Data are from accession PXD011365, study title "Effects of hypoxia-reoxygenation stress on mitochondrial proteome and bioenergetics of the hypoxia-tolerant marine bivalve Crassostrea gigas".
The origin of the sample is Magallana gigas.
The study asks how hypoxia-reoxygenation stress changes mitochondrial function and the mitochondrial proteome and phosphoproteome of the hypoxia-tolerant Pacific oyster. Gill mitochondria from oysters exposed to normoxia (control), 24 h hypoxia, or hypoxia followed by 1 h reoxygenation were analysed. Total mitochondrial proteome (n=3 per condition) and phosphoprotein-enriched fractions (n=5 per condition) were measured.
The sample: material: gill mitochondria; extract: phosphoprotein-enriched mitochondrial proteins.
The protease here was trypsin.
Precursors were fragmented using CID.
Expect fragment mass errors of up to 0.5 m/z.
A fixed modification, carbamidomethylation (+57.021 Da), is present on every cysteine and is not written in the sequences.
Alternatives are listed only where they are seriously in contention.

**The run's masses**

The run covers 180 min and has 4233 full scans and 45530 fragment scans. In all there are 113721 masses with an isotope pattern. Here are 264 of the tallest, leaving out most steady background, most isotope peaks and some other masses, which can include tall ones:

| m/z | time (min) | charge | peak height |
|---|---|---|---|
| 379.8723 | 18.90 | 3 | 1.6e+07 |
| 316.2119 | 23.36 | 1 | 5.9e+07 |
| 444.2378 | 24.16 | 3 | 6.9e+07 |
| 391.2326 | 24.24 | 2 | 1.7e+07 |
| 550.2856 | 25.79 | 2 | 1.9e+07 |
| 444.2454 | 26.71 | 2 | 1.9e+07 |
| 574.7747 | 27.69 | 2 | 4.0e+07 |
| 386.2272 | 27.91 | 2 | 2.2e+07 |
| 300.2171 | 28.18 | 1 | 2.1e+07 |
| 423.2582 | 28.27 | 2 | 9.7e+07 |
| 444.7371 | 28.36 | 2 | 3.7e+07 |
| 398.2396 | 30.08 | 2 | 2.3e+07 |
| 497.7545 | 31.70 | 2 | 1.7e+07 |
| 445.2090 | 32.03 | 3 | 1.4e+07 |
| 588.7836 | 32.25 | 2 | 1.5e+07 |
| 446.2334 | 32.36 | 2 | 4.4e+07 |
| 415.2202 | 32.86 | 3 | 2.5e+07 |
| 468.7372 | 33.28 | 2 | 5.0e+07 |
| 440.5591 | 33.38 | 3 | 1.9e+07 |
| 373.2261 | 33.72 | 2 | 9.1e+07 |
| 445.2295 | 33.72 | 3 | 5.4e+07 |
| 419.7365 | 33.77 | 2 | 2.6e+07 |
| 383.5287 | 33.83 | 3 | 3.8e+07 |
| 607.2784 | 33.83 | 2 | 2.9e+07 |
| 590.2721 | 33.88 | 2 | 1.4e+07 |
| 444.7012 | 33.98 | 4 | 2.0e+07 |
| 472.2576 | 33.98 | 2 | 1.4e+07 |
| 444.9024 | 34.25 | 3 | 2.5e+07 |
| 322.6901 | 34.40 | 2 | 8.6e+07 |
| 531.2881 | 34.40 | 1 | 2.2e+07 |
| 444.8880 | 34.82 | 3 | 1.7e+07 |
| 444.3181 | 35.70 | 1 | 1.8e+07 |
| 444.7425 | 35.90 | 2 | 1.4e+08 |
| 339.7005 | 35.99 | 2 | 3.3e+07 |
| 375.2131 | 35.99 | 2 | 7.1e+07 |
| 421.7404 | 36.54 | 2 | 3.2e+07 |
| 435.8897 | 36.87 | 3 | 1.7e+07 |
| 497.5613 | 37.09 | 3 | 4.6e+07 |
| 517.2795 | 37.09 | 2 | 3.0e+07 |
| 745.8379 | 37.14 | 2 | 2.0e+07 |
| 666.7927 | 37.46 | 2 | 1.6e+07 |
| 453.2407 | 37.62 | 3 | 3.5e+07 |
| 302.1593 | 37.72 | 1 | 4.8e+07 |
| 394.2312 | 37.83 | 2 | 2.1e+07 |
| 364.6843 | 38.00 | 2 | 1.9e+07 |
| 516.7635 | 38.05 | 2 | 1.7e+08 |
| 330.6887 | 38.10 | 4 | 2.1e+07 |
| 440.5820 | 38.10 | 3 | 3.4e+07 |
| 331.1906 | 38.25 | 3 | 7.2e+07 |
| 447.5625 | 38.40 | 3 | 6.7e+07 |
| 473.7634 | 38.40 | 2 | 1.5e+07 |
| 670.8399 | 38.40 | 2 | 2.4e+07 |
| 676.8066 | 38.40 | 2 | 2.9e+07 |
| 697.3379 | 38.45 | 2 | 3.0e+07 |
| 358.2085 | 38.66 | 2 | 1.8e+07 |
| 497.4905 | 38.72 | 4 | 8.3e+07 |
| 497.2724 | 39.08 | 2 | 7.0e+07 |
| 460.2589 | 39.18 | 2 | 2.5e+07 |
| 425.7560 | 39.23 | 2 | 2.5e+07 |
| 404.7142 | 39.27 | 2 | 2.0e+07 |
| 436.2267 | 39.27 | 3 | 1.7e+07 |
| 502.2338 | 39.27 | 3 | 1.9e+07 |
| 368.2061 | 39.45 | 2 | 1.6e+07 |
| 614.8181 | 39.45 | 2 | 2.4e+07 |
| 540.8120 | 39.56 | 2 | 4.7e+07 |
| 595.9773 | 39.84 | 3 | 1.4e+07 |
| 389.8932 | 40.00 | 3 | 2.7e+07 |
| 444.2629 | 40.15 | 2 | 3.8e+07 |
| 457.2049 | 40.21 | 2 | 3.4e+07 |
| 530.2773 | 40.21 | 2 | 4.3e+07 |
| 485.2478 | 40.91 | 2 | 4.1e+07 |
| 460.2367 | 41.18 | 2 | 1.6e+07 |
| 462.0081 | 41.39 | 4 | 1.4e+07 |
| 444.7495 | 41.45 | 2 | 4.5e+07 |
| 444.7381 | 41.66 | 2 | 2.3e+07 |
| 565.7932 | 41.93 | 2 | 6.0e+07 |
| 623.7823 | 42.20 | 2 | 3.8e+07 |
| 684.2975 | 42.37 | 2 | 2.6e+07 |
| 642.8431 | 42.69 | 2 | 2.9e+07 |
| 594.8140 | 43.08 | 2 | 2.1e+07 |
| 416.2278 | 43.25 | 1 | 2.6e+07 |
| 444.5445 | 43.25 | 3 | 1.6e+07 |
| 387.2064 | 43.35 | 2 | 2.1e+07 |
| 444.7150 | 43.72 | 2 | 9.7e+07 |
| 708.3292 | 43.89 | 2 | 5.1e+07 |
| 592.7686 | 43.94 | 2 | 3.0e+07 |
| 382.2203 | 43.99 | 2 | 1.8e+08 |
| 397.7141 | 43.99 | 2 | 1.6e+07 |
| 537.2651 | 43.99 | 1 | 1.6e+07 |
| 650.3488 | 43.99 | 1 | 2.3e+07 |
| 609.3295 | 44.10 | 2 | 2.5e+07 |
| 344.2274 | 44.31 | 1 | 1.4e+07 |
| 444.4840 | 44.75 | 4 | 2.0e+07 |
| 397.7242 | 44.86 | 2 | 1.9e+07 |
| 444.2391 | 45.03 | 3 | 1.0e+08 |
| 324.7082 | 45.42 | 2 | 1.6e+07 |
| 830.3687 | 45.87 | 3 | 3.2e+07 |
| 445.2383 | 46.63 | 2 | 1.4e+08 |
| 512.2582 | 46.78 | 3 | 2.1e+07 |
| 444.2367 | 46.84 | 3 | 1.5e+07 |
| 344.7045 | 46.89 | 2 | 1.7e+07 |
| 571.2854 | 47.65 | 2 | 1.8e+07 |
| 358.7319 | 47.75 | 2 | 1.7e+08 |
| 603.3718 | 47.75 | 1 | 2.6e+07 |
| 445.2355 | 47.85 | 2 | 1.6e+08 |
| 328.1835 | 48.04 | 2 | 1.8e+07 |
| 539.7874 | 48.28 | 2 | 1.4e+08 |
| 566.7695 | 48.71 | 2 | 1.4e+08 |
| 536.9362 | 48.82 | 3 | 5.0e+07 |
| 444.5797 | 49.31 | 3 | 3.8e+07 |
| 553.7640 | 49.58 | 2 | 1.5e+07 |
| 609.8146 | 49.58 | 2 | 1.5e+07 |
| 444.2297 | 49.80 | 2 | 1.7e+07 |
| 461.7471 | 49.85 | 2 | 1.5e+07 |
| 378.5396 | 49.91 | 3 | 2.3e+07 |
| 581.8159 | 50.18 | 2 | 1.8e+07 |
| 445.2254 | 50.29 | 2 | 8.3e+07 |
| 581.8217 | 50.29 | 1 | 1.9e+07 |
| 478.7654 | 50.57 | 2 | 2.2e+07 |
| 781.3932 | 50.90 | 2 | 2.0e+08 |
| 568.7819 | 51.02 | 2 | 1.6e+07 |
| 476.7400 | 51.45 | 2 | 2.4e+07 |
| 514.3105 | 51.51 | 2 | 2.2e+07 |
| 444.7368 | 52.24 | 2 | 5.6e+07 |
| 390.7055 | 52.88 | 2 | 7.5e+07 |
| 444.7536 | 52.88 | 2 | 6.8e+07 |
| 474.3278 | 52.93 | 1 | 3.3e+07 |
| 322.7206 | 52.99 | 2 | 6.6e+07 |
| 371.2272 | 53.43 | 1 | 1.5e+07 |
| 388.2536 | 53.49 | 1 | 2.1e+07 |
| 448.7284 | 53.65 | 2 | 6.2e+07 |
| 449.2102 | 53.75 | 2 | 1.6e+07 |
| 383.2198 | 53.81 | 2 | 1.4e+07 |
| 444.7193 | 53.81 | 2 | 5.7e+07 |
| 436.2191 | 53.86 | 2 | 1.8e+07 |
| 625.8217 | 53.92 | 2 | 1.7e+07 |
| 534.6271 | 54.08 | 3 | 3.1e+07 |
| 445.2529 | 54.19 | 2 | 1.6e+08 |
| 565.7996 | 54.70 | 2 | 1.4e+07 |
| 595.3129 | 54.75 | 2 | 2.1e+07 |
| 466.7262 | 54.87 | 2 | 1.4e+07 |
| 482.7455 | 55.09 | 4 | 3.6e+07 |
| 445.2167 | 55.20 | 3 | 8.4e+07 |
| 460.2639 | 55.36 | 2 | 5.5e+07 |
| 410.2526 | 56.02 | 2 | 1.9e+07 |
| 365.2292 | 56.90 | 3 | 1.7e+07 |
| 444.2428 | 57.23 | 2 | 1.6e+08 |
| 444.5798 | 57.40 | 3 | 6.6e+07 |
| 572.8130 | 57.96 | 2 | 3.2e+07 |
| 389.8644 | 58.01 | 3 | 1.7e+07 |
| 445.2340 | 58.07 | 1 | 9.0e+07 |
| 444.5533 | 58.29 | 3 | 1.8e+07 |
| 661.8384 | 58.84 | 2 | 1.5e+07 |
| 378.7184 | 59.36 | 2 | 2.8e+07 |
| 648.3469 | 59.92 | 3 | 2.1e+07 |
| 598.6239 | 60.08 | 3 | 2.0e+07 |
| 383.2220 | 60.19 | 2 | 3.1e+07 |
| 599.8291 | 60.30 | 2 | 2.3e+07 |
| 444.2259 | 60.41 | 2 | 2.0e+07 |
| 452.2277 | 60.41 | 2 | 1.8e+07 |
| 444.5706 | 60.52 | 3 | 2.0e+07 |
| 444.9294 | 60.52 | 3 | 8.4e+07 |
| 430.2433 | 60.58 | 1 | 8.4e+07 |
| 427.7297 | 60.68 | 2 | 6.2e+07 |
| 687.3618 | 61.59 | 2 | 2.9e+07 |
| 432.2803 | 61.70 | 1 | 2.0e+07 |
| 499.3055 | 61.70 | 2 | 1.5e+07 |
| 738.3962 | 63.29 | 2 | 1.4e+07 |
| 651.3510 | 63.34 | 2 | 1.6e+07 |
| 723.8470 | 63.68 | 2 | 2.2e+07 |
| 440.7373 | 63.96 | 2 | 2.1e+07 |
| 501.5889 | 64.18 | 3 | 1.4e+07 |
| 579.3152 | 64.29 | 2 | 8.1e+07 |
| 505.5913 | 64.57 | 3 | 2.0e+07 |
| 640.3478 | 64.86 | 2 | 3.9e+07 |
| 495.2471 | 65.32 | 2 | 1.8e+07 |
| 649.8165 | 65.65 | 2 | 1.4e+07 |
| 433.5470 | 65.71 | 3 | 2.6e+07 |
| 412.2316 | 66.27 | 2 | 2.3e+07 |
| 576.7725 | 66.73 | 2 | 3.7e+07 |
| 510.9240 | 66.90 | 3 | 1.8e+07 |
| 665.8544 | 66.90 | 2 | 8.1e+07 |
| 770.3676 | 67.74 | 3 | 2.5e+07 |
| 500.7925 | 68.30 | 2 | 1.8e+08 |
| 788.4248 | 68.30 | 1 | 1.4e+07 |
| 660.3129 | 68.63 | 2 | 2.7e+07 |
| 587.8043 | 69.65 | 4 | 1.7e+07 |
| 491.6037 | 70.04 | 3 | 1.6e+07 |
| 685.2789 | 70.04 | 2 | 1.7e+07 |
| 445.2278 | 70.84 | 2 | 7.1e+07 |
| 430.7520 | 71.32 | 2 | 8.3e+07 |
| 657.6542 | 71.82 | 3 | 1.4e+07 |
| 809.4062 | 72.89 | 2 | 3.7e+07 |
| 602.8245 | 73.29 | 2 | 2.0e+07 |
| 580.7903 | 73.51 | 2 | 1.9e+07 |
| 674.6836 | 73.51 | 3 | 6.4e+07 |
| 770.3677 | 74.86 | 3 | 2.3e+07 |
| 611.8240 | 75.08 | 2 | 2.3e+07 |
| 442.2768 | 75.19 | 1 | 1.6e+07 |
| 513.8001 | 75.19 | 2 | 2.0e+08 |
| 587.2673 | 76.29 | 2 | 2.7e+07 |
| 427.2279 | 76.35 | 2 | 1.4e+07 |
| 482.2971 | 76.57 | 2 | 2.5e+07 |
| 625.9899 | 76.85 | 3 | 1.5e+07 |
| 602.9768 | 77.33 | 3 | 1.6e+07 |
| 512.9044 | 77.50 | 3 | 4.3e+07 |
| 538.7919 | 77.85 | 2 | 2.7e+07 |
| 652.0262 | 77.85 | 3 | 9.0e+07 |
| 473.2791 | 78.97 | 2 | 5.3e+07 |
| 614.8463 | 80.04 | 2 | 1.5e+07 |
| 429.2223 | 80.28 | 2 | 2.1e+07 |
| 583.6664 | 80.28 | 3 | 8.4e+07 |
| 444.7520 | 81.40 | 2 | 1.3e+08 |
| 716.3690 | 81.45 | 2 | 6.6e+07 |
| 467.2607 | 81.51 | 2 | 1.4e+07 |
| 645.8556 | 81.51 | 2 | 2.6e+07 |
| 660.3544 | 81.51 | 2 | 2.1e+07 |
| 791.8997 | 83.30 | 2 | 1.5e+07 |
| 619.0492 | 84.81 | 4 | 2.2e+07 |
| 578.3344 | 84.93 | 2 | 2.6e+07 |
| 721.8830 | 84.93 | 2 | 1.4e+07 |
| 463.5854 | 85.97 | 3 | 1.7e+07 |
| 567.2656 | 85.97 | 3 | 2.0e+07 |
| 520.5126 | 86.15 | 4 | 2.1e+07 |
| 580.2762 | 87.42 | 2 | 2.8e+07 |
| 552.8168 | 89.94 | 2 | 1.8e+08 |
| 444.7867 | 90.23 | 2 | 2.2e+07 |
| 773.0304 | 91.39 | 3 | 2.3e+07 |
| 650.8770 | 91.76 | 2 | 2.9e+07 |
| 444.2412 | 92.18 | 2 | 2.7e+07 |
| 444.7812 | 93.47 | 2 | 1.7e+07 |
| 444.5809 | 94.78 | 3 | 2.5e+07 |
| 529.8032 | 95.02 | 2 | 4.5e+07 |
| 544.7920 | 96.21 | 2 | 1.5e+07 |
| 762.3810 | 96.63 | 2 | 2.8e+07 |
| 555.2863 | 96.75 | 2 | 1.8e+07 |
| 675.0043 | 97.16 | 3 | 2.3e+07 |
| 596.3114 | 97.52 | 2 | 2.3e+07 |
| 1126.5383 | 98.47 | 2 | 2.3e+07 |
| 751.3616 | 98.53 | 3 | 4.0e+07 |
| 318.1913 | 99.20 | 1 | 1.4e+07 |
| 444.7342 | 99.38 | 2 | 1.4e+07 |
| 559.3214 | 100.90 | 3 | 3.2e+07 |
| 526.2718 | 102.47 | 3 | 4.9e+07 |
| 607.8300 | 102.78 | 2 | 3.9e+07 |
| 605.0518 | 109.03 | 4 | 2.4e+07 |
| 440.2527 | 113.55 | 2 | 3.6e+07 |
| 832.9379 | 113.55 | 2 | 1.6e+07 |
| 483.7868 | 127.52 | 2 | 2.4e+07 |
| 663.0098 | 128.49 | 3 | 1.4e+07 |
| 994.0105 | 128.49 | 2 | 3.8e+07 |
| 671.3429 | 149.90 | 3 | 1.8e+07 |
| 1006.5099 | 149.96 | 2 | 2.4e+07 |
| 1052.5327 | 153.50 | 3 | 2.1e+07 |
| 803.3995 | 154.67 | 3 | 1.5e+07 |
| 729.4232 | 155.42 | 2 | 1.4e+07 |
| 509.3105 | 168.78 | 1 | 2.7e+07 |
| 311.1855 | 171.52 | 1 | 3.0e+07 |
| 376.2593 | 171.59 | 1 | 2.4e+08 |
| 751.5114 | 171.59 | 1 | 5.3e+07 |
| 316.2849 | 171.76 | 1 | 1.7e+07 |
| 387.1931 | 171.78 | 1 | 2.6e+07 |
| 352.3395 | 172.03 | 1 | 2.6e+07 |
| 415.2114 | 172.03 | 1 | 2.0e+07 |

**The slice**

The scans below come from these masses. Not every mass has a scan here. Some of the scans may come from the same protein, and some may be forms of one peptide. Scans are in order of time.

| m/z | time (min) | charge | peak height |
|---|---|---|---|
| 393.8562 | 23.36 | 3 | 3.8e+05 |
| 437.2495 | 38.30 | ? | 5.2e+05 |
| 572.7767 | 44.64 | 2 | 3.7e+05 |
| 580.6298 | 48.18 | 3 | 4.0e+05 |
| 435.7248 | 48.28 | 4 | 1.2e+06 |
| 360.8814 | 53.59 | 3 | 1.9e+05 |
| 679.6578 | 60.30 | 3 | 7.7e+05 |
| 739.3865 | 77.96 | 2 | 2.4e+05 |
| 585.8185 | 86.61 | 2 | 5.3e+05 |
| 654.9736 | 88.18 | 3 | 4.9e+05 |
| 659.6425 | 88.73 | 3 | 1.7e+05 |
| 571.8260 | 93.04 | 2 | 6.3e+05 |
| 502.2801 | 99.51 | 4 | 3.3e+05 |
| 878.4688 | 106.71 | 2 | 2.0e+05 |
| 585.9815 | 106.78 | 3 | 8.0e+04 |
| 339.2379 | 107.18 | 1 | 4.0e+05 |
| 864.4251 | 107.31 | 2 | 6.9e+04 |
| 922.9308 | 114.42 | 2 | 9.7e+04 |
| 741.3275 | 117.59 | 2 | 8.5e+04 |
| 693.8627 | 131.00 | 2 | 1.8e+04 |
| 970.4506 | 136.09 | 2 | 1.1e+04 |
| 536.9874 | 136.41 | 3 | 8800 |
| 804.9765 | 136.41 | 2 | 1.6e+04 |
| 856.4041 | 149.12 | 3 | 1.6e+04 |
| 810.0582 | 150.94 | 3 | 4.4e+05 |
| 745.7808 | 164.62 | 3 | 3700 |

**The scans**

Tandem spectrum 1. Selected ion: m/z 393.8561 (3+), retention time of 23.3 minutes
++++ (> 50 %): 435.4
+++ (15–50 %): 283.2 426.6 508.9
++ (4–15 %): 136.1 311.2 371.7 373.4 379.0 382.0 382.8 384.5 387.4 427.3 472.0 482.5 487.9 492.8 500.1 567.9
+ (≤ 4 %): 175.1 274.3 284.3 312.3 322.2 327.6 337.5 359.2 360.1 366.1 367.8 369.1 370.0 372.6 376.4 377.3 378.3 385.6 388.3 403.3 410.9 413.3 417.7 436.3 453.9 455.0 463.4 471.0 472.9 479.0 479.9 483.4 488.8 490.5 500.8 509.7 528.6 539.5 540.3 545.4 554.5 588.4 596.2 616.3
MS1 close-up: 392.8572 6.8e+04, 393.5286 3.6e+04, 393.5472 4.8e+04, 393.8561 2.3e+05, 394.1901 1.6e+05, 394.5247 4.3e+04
Rank 1: YFNTNHEVR
Est. probability: 99%
From: [Pyruvate dehydrogenase [acetyl-transferring]]-phosphatase 1, mitochondrial (CGI_10010416, K1R5T0, Magallana gigas)
Peak annotations: 274.3 is y2 | 283.2 is a2 | 311.2 is b2 | 378.3 is y6²⁺ | 426.6 is y7-H2O²⁺ or y7-NH3²⁺ | 435.4 is y7²⁺ | 508.9 is y8²⁺

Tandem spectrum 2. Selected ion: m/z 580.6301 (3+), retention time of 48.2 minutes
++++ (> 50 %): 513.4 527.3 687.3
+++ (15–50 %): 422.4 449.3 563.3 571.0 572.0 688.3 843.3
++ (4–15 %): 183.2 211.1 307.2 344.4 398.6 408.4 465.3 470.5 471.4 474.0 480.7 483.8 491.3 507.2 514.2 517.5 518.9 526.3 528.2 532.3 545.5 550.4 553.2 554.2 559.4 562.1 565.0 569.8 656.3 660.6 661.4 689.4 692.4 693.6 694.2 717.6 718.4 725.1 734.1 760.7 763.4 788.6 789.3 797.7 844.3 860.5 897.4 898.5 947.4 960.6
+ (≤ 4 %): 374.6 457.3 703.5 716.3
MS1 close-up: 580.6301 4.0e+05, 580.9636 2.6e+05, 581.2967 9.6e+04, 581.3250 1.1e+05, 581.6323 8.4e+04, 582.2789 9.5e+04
Rank 1: YGAHNYHPLPVAICK
Est. probability: 99%
From: Ornithine aminotransferase (A0A8W8IR71, Magallana gigas)
Peak annotations: 307.2 is y2 | 344.4 is y6²⁺ | 422.4 is b7²⁺ | 449.3 is y8²⁺ | 470.5 is b8²⁺ | 491.3 is y4 | 527.3 is b9²⁺ | 656.3 is y11²⁺ | 660.6 is b12²⁺ | 687.3 is y6 | 688.3 is y6 13C | 717.6 is b13²⁺ | 725.1 is y12²⁺ | 797.7 is b14²⁺ | 843.3 is b7 | 844.3 is b7 13C | 897.4 is y8 | 898.5 is y8 13C

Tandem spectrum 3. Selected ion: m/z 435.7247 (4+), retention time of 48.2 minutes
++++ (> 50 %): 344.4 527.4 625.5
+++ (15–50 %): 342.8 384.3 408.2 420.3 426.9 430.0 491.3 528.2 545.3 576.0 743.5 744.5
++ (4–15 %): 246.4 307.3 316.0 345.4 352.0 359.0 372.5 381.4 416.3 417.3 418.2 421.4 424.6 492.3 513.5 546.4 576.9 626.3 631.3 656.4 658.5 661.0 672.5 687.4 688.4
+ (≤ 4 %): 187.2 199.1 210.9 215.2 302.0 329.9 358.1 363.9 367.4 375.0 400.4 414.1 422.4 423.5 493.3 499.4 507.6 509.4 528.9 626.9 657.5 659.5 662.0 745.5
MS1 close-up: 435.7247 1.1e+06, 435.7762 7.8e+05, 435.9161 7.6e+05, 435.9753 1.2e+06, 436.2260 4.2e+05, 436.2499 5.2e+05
Same neutral mass as scan 2, in a different charge state and at about the same time. Shared peaks include scan 2's b9²⁺, b12²⁺, y2, y4, y6, y6²⁺ and y11²⁺.
Rank 1: YGAHNYHPLPVAICK
Est. probability: 98%
From: Ornithine aminotransferase (A0A8W8IR71, Magallana gigas)
Peak annotations: 307.3 is y2 | 344.4 is y6²⁺ | 352.0 is b9³⁺ | 384.3 is b10³⁺ | 420.3 is y3 | 491.3 is y4 | 492.3 is y4 13C | 527.4 is b9²⁺ | 576.0 is b10²⁺ | 625.5 is b11²⁺ | 656.4 is y11²⁺ | 661.0 is b12²⁺ | 687.4 is y6 | 688.4 is y6 13C

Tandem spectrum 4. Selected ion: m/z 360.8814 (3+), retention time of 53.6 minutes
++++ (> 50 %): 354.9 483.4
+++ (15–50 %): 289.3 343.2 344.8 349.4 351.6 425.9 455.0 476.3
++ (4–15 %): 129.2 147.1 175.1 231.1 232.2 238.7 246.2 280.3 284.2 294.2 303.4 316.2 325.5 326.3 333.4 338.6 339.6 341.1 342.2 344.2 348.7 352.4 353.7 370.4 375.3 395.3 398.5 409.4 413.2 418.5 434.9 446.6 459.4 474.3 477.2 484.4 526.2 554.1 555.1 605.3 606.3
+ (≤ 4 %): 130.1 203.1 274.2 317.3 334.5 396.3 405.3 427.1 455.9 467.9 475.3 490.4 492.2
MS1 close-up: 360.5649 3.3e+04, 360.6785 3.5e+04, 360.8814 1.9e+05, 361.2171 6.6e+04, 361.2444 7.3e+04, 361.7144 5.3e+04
Rank 1: YKLSLTEVK
Est. probability: 95%
From: [Pyruvate dehydrogenase [acetyl-transferring]]-phosphatase 1, mitochondrial (CGI_10010416, K1R5T0, Magallana gigas)
Peak annotations: 147.1 is y1 | 238.7 is y4²⁺ | 246.2 is y2 | 303.4 is b5²⁺ | 344.8 is b6-H2O²⁺ | 354.9 is precursor-H2O³⁺ | 375.3 is y3 | 395.3 is y7²⁺ | 405.3 is b3 | 476.3 is y4 | 477.2 is y4 13C | 492.2 is b4 | 605.3 is b5

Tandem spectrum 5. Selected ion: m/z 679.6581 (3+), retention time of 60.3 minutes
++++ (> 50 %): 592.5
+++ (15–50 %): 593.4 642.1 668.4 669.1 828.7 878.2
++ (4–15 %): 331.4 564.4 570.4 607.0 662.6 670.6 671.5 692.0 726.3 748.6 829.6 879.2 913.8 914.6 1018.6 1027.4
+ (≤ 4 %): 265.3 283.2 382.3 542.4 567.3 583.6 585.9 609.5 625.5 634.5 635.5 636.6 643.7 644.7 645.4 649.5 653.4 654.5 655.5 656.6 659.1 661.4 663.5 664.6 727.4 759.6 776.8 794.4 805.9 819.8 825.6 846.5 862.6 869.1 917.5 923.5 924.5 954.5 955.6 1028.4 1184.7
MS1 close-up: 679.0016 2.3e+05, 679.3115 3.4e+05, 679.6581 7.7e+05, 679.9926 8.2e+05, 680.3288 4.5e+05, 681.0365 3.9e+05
Rank 1: NPAVCLNEGKEVTNCGFK
Est. probability: 99%
From: NADH dehydrogenase [ubiquinone] 1 alpha subcomplex subunit 8 (CGI_10012428, K1RNS1, Magallana gigas)
Peak annotations: 283.2 is b3 | 382.3 is b4 | 570.4 is y10²⁺ | 642.1 is y17³⁺ | 692.0 is y12²⁺ | 726.3 is y6 | 727.4 is y6 13C | 748.6 is y13²⁺ | 825.6 is y7 | 828.7 is y14²⁺ | 878.2 is y15²⁺ | 913.8 is y16²⁺ | 954.5 is y8

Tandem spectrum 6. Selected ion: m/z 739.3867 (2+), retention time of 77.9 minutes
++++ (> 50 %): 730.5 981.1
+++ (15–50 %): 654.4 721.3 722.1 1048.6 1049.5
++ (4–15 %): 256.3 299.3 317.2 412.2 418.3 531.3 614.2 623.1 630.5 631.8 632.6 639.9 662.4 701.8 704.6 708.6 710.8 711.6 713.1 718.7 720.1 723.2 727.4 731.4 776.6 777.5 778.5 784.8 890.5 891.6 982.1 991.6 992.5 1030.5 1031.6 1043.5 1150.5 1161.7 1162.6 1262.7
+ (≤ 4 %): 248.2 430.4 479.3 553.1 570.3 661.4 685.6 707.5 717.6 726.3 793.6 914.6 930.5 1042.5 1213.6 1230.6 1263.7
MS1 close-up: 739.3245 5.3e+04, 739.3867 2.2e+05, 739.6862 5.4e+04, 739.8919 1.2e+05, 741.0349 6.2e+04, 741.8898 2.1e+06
Rank 1: TNTLGTNNMLGLTK
Est. probability: 99%
From: UDP-glucuronic acid decarboxylase 1 (A0A8W8IFL0, Magallana gigas)
Peak annotations: 248.2 is y2 | 299.3 is b3-H2O | 317.2 is b3 | 412.2 is b4-H2O | 418.3 is y4 | 430.4 is b4 | 531.3 is y5 | 570.3 is b6-H2O | 623.1 is y12-H2O²⁺ | 631.8 is y12²⁺ | 662.4 is y6 | 730.5 is precursor-H2O²⁺ | 776.6 is y7 | 890.5 is y8 | 891.6 is y8 13C | 930.5 is b9-NH3 | 991.6 is y9 | 992.5 is y9 13C | 1030.5 is y10-H2O | 1042.5 is b10-H2O | 1043.5 is b10-NH3 | 1048.6 is y10 | 1049.5 is y10 13C | 1161.7 is y11 | 1162.6 is y11 13C | 1213.6 is b12-NH3 | 1230.6 is b12 | 1262.7 is y12 | 1263.7 is y12 13C

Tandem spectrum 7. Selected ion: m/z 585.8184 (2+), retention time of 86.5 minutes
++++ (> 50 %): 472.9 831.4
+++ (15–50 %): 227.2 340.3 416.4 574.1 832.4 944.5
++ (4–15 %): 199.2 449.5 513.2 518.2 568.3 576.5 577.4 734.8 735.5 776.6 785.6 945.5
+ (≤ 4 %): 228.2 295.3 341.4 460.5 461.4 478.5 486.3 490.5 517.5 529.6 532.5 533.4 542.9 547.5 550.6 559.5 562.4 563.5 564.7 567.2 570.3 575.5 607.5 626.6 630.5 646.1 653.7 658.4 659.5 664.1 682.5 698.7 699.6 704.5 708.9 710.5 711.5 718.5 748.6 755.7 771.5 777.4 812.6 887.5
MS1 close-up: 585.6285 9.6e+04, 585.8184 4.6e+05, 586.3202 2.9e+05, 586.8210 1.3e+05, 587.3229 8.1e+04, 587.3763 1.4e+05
Rank 1: LILPCINGDR
Est. probability: 99%
From: Methanethiol oxidase (CGI_10018510, K1QI40, Magallana gigas)
Peak annotations: 199.2 is a2 | 227.2 is b2 | 340.3 is b3 | 416.4 is y7²⁺ | 461.4 is y4 | 472.9 is y8²⁺ | 574.1 is y5 | 710.5 is b6 | 831.4 is y7 | 832.4 is y7 13C | 944.5 is y8 | 945.5 is y8 13C

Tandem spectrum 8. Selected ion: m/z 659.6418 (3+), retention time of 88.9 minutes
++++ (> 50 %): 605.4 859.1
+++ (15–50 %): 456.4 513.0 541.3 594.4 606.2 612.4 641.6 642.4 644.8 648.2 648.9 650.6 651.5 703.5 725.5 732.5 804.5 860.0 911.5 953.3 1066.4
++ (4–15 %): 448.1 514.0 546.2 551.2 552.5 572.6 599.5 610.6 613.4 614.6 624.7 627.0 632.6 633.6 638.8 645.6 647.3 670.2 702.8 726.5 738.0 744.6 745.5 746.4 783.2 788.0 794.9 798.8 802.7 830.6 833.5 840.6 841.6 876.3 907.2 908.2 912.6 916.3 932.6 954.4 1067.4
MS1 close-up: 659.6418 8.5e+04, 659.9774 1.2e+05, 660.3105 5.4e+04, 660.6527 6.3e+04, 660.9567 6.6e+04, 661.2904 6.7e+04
Rank 1: no reliable match

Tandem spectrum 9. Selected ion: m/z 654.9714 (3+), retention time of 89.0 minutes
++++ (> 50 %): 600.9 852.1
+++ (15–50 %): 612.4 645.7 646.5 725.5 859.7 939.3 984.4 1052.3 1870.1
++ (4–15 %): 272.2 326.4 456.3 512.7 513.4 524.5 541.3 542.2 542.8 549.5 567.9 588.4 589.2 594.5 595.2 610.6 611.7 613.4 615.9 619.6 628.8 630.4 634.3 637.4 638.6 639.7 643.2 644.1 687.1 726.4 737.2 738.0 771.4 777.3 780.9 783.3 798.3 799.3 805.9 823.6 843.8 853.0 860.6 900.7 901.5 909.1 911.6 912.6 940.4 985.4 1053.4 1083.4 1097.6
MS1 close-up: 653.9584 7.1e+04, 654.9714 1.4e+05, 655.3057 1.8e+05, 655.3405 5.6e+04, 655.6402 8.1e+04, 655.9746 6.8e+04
Rank 1: YPGGDCSSDIWLAHTGVK
Est. probability: 99%
From: Methanethiol oxidase (CGI_10018510, K1QI40, Magallana gigas)
Peak annotations: 456.3 is y8²⁺ | 512.7 is y9²⁺ | 541.3 is y5 | 549.5 is y15³⁺ | 600.9 is y17³⁺ | 612.4 is y6 | 613.4 is y6 13C | 725.5 is y7 | 726.4 is y7 13C | 737.2 is b7 | 771.4 is b14-H2O²⁺ | 823.6 is y15²⁺ | 852.1 is y16²⁺ | 859.7 is b16²⁺ | 900.7 is y17²⁺ | 909.1 is b17²⁺ | 911.6 is y8 | 912.6 is y8 13C | 939.3 is b9 | 940.4 is b9 13C | 1052.3 is b10 | 1053.4 is b10 13C

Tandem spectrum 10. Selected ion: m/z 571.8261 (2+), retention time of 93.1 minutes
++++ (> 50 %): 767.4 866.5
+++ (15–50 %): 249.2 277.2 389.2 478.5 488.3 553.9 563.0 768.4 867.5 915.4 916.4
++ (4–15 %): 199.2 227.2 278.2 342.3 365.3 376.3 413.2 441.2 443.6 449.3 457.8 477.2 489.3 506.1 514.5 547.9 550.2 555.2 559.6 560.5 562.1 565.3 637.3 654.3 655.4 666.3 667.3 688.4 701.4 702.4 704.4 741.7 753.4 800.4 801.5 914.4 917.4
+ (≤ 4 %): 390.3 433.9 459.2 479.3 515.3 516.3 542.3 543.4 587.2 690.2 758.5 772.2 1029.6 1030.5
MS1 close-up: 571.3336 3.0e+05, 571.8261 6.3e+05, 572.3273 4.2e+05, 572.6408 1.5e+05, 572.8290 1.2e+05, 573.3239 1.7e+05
Rank 1: LYVTTSLFAK
Est. probability: 99%
From: Methanethiol oxidase (CGI_10018510, K1QI40, Magallana gigas)
Peak annotations: 249.2 is a2 | 277.2 is b2 | 365.3 is y3 | 376.3 is b3 | 449.3 is a4 | 459.2 is b4-H2O | 477.2 is b4 | 478.5 is y4 | 479.3 is y4 13C | 560.5 is b5-H2O | 563.0 is precursor-H2O²⁺ | 565.3 is y5 | 637.3 is a6 | 666.3 is y6 | 667.3 is y6 13C | 767.4 is y7 | 768.4 is y7 13C | 866.5 is y8 | 867.5 is y8 13C | 1029.6 is y9 | 1030.5 is y9 13C

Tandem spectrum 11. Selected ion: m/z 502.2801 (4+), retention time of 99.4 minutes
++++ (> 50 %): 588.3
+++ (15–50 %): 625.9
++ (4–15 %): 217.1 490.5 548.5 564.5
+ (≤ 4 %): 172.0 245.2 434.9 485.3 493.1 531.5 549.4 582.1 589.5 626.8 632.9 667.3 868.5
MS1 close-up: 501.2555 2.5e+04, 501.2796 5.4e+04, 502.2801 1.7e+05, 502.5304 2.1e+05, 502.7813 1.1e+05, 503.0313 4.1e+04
Rank 1: MLAVDHEDVKPDILILGK
Est. probability: 90%
From: Ornithine aminotransferase (A0A8W8IR71, Magallana gigas)
Peak annotations: 217.1 is a2 | 245.2 is b2 | 490.5 is y9-NH3²⁺ | 531.5 is y14³⁺ | 548.5 is y10²⁺ | 564.5 is y15³⁺ | 588.3 is y16³⁺ | 625.9 is y17³⁺ | 667.3 is b6

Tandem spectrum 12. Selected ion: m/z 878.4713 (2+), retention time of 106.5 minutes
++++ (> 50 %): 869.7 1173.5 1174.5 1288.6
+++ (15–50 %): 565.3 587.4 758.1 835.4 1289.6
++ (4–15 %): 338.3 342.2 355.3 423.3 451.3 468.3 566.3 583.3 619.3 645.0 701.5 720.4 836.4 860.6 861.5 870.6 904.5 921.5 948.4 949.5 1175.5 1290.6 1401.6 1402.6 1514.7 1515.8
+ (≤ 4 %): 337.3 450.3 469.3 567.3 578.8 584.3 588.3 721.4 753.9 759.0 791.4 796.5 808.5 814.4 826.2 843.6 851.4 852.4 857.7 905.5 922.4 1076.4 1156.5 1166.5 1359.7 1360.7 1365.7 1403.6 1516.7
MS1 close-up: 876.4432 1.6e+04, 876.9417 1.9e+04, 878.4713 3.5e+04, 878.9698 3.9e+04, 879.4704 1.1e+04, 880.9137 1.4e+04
Rank 1: QILIDPQIDTNMNLK
Est. probability: 99%
From: [Pyruvate dehydrogenase [acetyl-transferring]]-phosphatase 1, mitochondrial (CGI_10010416, K1R5T0, Magallana gigas)
Peak annotations: 337.3 is b3-H2O | 338.3 is b3-NH3 | 355.3 is b3 | 450.3 is b4-H2O | 451.3 is b4-NH3 | 468.3 is b4 | 469.3 is b4 13C | 565.3 is b5-H2O | 583.3 is b5 | 584.3 is b5 13C | 587.4 is y10²⁺ | 619.3 is y5 | 645.0 is y11²⁺ | 701.5 is y12²⁺ | 720.4 is y6 | 721.4 is y6 13C | 758.1 is y13²⁺ | 791.4 is b7-NH3 | 808.5 is b7 | 814.4 is y14²⁺ | 835.4 is y7 | 836.4 is y7 13C | 869.7 is precursor-H2O²⁺ | 904.5 is b8-NH3 | 905.5 is b8-NH3 13C | 921.5 is b8 | 922.4 is b8 13C | 948.4 is y8 | 949.5 is y8 13C | 1076.4 is y9 | 1156.5 is y10-NH3 | 1173.5 is y10 | 1174.5 is y10 13C | 1288.6 is y11 | 1289.6 is y11 13C | 1365.7 is b12-NH3 | 1401.6 is y12 | 1402.6 is y12 13C | 1514.7 is y13 | 1515.8 is y13 13C

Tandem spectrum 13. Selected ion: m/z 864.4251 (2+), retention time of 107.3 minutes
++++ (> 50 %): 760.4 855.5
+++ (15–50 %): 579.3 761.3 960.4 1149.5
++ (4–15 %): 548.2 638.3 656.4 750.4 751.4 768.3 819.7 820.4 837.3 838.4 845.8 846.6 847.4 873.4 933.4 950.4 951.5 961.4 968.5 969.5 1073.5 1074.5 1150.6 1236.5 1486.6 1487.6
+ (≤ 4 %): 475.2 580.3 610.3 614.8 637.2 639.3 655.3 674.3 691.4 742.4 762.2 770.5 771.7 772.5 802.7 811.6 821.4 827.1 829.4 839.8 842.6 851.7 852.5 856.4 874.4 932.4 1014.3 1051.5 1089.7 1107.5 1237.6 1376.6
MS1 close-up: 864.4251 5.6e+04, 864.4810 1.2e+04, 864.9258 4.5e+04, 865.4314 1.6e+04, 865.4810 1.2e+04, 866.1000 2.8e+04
Rank 1: QISYYLSLPDNVCR
Est. probability: 99%
From: [Pyruvate dehydrogenase [acetyl-transferring]]-phosphatase 1, mitochondrial (CGI_10010416, K1R5T0, Magallana gigas)
Peak annotations: 475.2 is b4-NH3 | 548.2 is y4 | 637.2 is b5-H2O | 638.3 is b5-NH3 | 639.3 is b5-NH3 13C | 655.3 is b5 | 750.4 is b6-H2O | 751.4 is b6-NH3 | 760.4 is y6 | 761.3 is y6 13C | 768.3 is b6 | 837.3 is b7-H2O | 855.5 is precursor-H2O²⁺ | 873.4 is y7 | 874.4 is y7 13C | 950.4 is b8-H2O | 960.4 is y8 | 961.4 is y8 13C | 968.5 is b8 | 969.5 is b8 13C | 1073.5 is y9 | 1074.5 is y9 13C | 1236.5 is y10 | 1237.6 is y10 13C | 1376.6 is b12-NH3 | 1486.6 is y12 | 1487.6 is y12 13C

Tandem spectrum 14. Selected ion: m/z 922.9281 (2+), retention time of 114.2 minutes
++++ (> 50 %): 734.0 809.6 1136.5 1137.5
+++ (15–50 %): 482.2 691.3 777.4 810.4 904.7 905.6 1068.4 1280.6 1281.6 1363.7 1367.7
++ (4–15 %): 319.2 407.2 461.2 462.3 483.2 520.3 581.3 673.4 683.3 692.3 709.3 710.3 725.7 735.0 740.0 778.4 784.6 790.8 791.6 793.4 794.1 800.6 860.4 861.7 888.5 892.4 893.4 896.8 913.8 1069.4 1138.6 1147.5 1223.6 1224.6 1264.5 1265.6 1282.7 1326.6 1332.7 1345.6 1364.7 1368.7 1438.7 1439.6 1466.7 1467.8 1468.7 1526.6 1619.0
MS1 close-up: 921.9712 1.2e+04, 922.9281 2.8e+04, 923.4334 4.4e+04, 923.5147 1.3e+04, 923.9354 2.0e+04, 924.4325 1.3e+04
Rank 1: no reliable match

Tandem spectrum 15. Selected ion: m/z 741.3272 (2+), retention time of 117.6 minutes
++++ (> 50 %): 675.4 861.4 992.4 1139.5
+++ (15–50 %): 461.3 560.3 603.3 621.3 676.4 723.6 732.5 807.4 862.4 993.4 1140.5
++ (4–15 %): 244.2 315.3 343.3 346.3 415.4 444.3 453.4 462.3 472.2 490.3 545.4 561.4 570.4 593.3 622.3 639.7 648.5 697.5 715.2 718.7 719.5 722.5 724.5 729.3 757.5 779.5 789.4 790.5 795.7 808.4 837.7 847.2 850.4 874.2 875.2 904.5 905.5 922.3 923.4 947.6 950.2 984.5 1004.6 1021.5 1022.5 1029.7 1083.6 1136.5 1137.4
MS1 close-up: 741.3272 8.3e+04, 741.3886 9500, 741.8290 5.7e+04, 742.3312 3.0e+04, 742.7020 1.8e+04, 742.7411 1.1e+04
Rank 1: GEGVFMWDVDGNR
Est. probability: 99%
From: Ornithine aminotransferase (A0A8W8IR71, Magallana gigas)
Peak annotations: 244.2 is b3 | 315.3 is a4 | 343.3 is b4 | 346.3 is y3 | 444.3 is y4-NH3 | 461.3 is y4 | 472.2 is b5-H2O | 490.3 is b5 | 560.3 is y5 | 561.4 is y5 13C | 570.4 is y9²⁺ | 593.3 is a6 | 603.3 is b6-H2O | 621.3 is b6 | 622.3 is b6 13C | 648.5 is y11²⁺ | 675.4 is y6 | 676.4 is y6 13C | 732.5 is precursor-H2O²⁺ | 779.5 is a7 | 789.4 is b7-H2O | 790.5 is b7-H2O 13C | 807.4 is b7 | 808.4 is b7 13C | 861.4 is y7 | 862.4 is y7 13C | 904.5 is b8-H2O | 922.3 is b8 | 923.4 is b8 13C | 992.4 is y8 | 993.4 is y8 13C | 1021.5 is b9 | 1022.5 is b9 13C | 1136.5 is b10 | 1137.4 is b10 13C | 1139.5 is y9 | 1140.5 is y9 13C

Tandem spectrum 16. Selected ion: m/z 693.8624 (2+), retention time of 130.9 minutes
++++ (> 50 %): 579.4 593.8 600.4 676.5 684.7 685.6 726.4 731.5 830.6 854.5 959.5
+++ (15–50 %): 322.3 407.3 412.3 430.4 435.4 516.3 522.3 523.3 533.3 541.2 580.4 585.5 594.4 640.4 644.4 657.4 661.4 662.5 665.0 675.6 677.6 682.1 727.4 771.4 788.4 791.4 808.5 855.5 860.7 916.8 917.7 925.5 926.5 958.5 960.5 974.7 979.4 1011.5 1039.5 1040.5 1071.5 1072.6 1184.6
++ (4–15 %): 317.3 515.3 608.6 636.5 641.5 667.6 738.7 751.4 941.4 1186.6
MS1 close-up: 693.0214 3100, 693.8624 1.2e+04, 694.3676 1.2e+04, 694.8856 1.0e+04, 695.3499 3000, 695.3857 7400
Rank 1: SLFNAQFGSIFR
Est. probability: 99%
From: 5'-nucleotidase domain-containing protein 3 (A0A8W8IL27, Magallana gigas)
Peak annotations: 322.3 is y2 | 435.4 is y3 | 515.3 is b5-H2O | 516.3 is b5-NH3 | 522.3 is y4 | 533.3 is b5 | 579.4 is y5 | 580.4 is y5 13C | 593.8 is y10²⁺ | 644.4 is b6-NH3 | 661.4 is b6 | 662.5 is b6 13C | 684.7 is precursor-H2O²⁺ | 726.4 is y6 | 727.4 is y6 13C | 791.4 is b7-NH3 | 808.5 is b7 | 854.5 is y7 | 855.5 is y7 13C | 925.5 is y8 | 926.5 is y8 13C | 1039.5 is y9 | 1040.5 is y9 13C | 1186.6 is y10

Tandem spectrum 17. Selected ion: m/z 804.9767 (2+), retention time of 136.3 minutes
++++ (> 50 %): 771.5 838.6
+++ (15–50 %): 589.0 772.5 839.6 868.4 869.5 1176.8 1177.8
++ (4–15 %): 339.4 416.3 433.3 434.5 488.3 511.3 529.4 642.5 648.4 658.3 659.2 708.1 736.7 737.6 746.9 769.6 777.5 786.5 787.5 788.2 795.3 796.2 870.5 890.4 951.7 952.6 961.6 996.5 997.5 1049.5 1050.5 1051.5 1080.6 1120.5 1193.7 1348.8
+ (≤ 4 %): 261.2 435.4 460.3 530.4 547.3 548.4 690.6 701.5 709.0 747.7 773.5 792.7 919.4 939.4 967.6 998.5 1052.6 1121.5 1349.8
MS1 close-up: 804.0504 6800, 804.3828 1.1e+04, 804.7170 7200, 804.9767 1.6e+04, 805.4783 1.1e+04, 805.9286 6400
Rank 1: FLGDPQIPVLLIQR
Est. probability: 99%
From: Dynein heavy chain, cytoplasmic (CGI_10004652, K1QHK9, Magallana gigas)
Peak annotations: 261.2 is b2 | 416.3 is y3 | 433.3 is b4 | 511.3 is y4-H2O | 529.4 is y4 | 589.0 is y10²⁺ | 642.5 is y5 | 658.3 is b6 | 771.5 is b7 | 772.5 is b7 13C | 796.2 is precursor-H2O²⁺ | 838.6 is y7 | 839.6 is y7 13C | 868.4 is b8 | 951.7 is y8 | 952.6 is y8 13C | 967.6 is b9 | 1080.6 is b10 | 1176.8 is y10 | 1177.8 is y10 13C | 1193.7 is b11 | 1348.8 is y12 | 1349.8 is y12 13C

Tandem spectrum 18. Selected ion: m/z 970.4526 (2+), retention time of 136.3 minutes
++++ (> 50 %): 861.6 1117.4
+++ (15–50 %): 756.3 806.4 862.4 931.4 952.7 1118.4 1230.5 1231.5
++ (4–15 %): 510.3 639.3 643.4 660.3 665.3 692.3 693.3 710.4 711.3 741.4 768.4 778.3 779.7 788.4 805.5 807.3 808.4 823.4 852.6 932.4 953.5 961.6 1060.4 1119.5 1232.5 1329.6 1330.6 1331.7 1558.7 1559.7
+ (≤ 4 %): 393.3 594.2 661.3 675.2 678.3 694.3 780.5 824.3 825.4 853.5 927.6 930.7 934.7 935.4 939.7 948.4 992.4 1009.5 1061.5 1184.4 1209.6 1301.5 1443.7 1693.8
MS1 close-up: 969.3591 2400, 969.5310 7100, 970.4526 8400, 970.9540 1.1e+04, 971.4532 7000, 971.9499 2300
Rank 1: AFYN[Deamidated]NVLGEYEEYVTK
Est. probability: 85%
Other possibilities: AFYNN[Deamidated]VLGEYEEYVTK (15%)
The peaks do not settle the modification site.
From: Ornithine aminotransferase (A0A8W8IR71, Magallana gigas)
Peak annotations for the leading candidate: 510.3 is y4 | 594.2 is b5-NH3 | 639.3 is y5 | 665.3 is y11²⁺ | 692.3 is b6-H2O | 693.3 is b6-NH3 | 694.3 is b6-NH3 13C | 710.4 is b6 | 711.3 is b6 13C | 768.4 is y6 | 806.4 is b7-NH3 | 807.3 is b7-NH3 13C | 823.4 is b7 | 824.3 is b7 13C | 861.6 is y14²⁺ | 931.4 is y7 | 932.4 is y7 13C | 961.6 is precursor-H2O²⁺ | 992.4 is b9-NH3 | 1009.5 is b9 | 1060.4 is y8 | 1061.5 is y8 13C | 1117.4 is y9 | 1118.4 is y9 13C | 1230.5 is y10 | 1231.5 is y10 13C | 1301.5 is b11 | 1329.6 is y11 | 1330.6 is y11 13C | 1443.7 is y12 | 1558.7 is y13 | 1559.7 is y13 13C

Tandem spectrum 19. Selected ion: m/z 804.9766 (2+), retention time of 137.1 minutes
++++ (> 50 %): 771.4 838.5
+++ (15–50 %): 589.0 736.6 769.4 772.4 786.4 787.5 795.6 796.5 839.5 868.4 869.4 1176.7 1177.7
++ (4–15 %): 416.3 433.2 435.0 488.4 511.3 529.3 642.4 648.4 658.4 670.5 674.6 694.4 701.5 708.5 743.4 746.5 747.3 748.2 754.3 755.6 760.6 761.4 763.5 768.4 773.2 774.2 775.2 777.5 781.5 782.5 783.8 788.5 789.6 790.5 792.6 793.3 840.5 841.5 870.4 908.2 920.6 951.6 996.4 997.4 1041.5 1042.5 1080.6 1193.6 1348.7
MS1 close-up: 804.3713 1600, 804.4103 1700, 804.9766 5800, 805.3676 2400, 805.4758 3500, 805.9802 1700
The same precursor as scan 17. Recurring here: scan 17's y3, y4, y5, y7, y8, y10, y10²⁺ and y12.
Rank 1: FLGDPQIPVLLIQR
Est. probability: 99%
From: Dynein heavy chain, cytoplasmic (CGI_10004652, K1QHK9, Magallana gigas)
Peak annotations: 416.3 is y3 | 433.2 is b4 | 511.3 is y4-H2O | 529.3 is y4 | 589.0 is y10²⁺ | 642.4 is y5 | 658.4 is b6 | 743.4 is a7 | 754.3 is b7-NH3 | 771.4 is b7 | 772.4 is b7 13C | 795.6 is precursor-H2O²⁺ | 838.5 is y7 | 839.5 is y7 13C | 868.4 is b8 | 951.6 is y8 | 1080.6 is b10 | 1176.7 is y10 | 1177.7 is y10 13C | 1193.6 is b11 | 1348.7 is y12

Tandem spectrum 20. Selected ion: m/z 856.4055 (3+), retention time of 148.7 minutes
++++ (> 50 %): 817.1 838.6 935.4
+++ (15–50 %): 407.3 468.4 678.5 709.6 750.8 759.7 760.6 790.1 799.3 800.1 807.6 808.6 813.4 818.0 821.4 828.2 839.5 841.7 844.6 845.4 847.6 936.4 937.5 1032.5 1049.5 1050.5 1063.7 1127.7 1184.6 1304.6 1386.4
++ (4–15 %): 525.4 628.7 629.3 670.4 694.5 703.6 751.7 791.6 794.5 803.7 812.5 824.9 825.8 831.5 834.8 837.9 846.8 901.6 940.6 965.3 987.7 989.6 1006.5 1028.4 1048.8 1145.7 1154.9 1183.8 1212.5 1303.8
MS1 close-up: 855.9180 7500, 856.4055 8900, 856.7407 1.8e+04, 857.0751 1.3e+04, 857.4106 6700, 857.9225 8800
Rank 1: LSLQDFTQHADVYNPESDGGVFK
Est. probability: 90%
From: V-type proton ATPase subunit S1 (CGI_10028139, K1RE19, Magallana gigas)
Peak annotations: 468.4 is y9²⁺ | 525.4 is y10²⁺ | 678.5 is b12²⁺ | 709.6 is y7 or y19³⁺ | 790.1 is y21³⁺ | 817.1 is b14²⁺ | 838.6 is y8 | 839.5 is y8 13C | 935.4 is y9 | 936.4 is y9 13C | 1049.5 is y10 | 1050.5 is y10 13C | 1063.7 is y19²⁺ | 1127.7 is y20²⁺ | 1212.5 is y11

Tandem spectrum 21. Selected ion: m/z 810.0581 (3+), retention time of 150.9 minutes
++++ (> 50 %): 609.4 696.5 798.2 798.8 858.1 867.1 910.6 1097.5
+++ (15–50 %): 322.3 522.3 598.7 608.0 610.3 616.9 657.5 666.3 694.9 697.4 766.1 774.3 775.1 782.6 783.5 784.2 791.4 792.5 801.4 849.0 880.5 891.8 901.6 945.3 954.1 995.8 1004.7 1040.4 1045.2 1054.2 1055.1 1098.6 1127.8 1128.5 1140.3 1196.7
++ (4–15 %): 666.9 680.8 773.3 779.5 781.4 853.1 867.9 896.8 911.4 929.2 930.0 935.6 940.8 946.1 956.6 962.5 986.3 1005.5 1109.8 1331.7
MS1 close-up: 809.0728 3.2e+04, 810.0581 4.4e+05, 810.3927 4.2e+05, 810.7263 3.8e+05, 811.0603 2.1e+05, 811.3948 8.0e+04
Rank 1: FLHDPTATEGYVGCALSSTVFR
Est. probability: 99%
From: Methanethiol oxidase (CGI_10018510, K1QI40, Magallana gigas)
Peak annotations: 322.3 is y2 | 522.3 is y4 | 598.7 is y11²⁺ | 608.0 is b11-H2O²⁺ | 609.4 is y5 | 616.9 is b11²⁺ | 657.5 is b12-H2O²⁺ | 666.3 is b12²⁺ | 680.8 is y12²⁺ | 694.9 is b13²⁺ | 696.5 is y6 | 697.4 is y6 13C | 766.1 is b14-H2O²⁺ | 773.3 is y14²⁺ | 775.1 is b14²⁺ | 782.6 is b7 | 791.4 is y7-H2O | 801.4 is b15-H2O²⁺ | 858.1 is b16-H2O²⁺ | 867.1 is b16²⁺ | 880.5 is y8 | 910.6 is b17²⁺ | 954.1 is b18²⁺ | 1004.7 is b19²⁺ | 1040.4 is y9 | 1045.2 is b20-H2O²⁺ | 1054.2 is b20²⁺ | 1097.5 is y10 | 1098.6 is y10 13C | 1127.8 is b21²⁺ | 1196.7 is y11 | 1331.7 is b12

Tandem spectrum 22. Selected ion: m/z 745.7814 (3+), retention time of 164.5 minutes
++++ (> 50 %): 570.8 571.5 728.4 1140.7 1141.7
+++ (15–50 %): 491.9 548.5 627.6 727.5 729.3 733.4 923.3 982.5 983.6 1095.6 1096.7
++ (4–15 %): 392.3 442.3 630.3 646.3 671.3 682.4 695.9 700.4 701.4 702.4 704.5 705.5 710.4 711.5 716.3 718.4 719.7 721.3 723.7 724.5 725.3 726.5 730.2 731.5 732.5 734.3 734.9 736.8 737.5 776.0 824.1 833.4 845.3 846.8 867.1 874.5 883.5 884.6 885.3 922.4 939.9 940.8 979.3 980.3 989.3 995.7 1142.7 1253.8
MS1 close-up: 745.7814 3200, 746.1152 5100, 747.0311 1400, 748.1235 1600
Rank 1: MFLPAPILVIPPIIMSLLEK
Est. probability: 90%
From: Sidoreflexin (CGI_10025051, K1RJ31, Magallana gigas)
Peak annotations: 392.3 is b3 | 491.9 is b9²⁺ | 548.5 is b10²⁺ | 570.8 is y10²⁺ | 627.6 is y11²⁺ | 702.4 is y6-H2O or b13²⁺ | 733.4 is y13²⁺ | 824.1 is b15²⁺ | 833.4 is y7 | 883.5 is b8 | 922.4 is y17²⁺ | 979.3 is y18²⁺ | 982.5 is b9 | 983.6 is b9 13C | 1095.6 is b10 | 1096.7 is b10 13C | 1140.7 is y10 | 1141.7 is y10 13C | 1253.8 is y11

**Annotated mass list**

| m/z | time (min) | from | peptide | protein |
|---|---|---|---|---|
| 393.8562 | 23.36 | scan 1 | YFNTNHEVR | [Pyruvate dehydrogenase [acetyl-transferring]]-phosphatase 1, mitochondrial (K1R5T0) |
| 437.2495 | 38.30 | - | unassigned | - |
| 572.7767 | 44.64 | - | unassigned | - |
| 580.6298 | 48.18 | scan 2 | YGAHNYHPLPVAICK | Ornithine aminotransferase (A0A8W8IR71) |
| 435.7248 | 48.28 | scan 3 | YGAHNYHPLPVAICK | Ornithine aminotransferase (A0A8W8IR71) |
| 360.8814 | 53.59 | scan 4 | YKLSLTEVK | [Pyruvate dehydrogenase [acetyl-transferring]]-phosphatase 1, mitochondrial (K1R5T0) |
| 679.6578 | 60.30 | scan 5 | NPAVCLNEGKEVTNCGFK | NADH dehydrogenase [ubiquinone] 1 alpha subcomplex subunit 8 (K1RNS1) |
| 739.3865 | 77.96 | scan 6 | TNTLGTNNMLGLTK | UDP-glucuronic acid decarboxylase 1 (A0A8W8IFL0) |
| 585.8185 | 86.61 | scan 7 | LILPCINGDR | Methanethiol oxidase (K1QI40) |
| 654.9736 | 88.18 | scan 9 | YPGGDCSSDIWLAHTGVK | Methanethiol oxidase (K1QI40) |
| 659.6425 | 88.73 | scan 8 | unassigned | - |
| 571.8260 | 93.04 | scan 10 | LYVTTSLFAK | Methanethiol oxidase (K1QI40) |
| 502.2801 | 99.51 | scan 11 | MLAVDHEDVKPDILILGK | Ornithine aminotransferase (A0A8W8IR71) |
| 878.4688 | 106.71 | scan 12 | QILIDPQIDTNMNLK | [Pyruvate dehydrogenase [acetyl-transferring]]-phosphatase 1, mitochondrial (K1R5T0) |
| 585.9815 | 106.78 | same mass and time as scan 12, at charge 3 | QILIDPQIDTNMNLK | [Pyruvate dehydrogenase [acetyl-transferring]]-phosphatase 1, mitochondrial (K1R5T0) |
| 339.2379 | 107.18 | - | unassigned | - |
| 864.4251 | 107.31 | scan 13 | QISYYLSLPDNVCR | [Pyruvate dehydrogenase [acetyl-transferring]]-phosphatase 1, mitochondrial (K1R5T0) |
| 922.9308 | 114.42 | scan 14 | unassigned | - |
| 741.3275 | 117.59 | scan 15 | GEGVFMWDVDGNR | Ornithine aminotransferase (A0A8W8IR71) |
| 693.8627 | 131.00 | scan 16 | SLFNAQFGSIFR | 5'-nucleotidase domain-containing protein 3 (A0A8W8IL27) |
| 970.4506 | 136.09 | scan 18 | AFYN[Deamidated]NVLGEYEEYVTK (site uncertain) | Ornithine aminotransferase (A0A8W8IR71) |
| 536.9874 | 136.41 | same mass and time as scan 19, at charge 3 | FLGDPQIPVLLIQR | Dynein heavy chain, cytoplasmic (K1QHK9) |
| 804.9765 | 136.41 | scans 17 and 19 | FLGDPQIPVLLIQR | Dynein heavy chain, cytoplasmic (K1QHK9) |
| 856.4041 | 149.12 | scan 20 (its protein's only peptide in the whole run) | LSLQDFTQHADVYNPESDGGVFK | V-type proton ATPase subunit S1 (K1RE19) (rests on one peptide) |
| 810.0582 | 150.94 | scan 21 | FLHDPTATEGYVGCALSSTVFR | Methanethiol oxidase (K1QI40) |
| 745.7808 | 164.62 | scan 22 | MFLPAPILVIPPIIMSLLEK | Sidoreflexin (K1RJ31) |

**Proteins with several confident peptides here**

- Scans 1, 4, 12 and 13: 4 peptides of [Pyruvate dehydrogenase [acetyl-transferring]]-phosphatase 1, mitochondrial (CGI_10010416, K1R5T0, Magallana gigas). These scans cover residues 330-338, 343-351, 415-429 and 466-479 of its 509 residues.
- Scans 2, 3, 11, 15 and 18: 4 peptides of Ornithine aminotransferase (A0A8W8IR71, Magallana gigas). These scans cover residues 75-102, 139-154 and 300-317 of its 462 residues.
- Scans 7, 9, 10 and 21: 4 peptides of Methanethiol oxidase (CGI_10018510, K1QI40, Magallana gigas). These scans cover residues 93-102, 253-274, 397-406 and 459-476 of its 479 residues.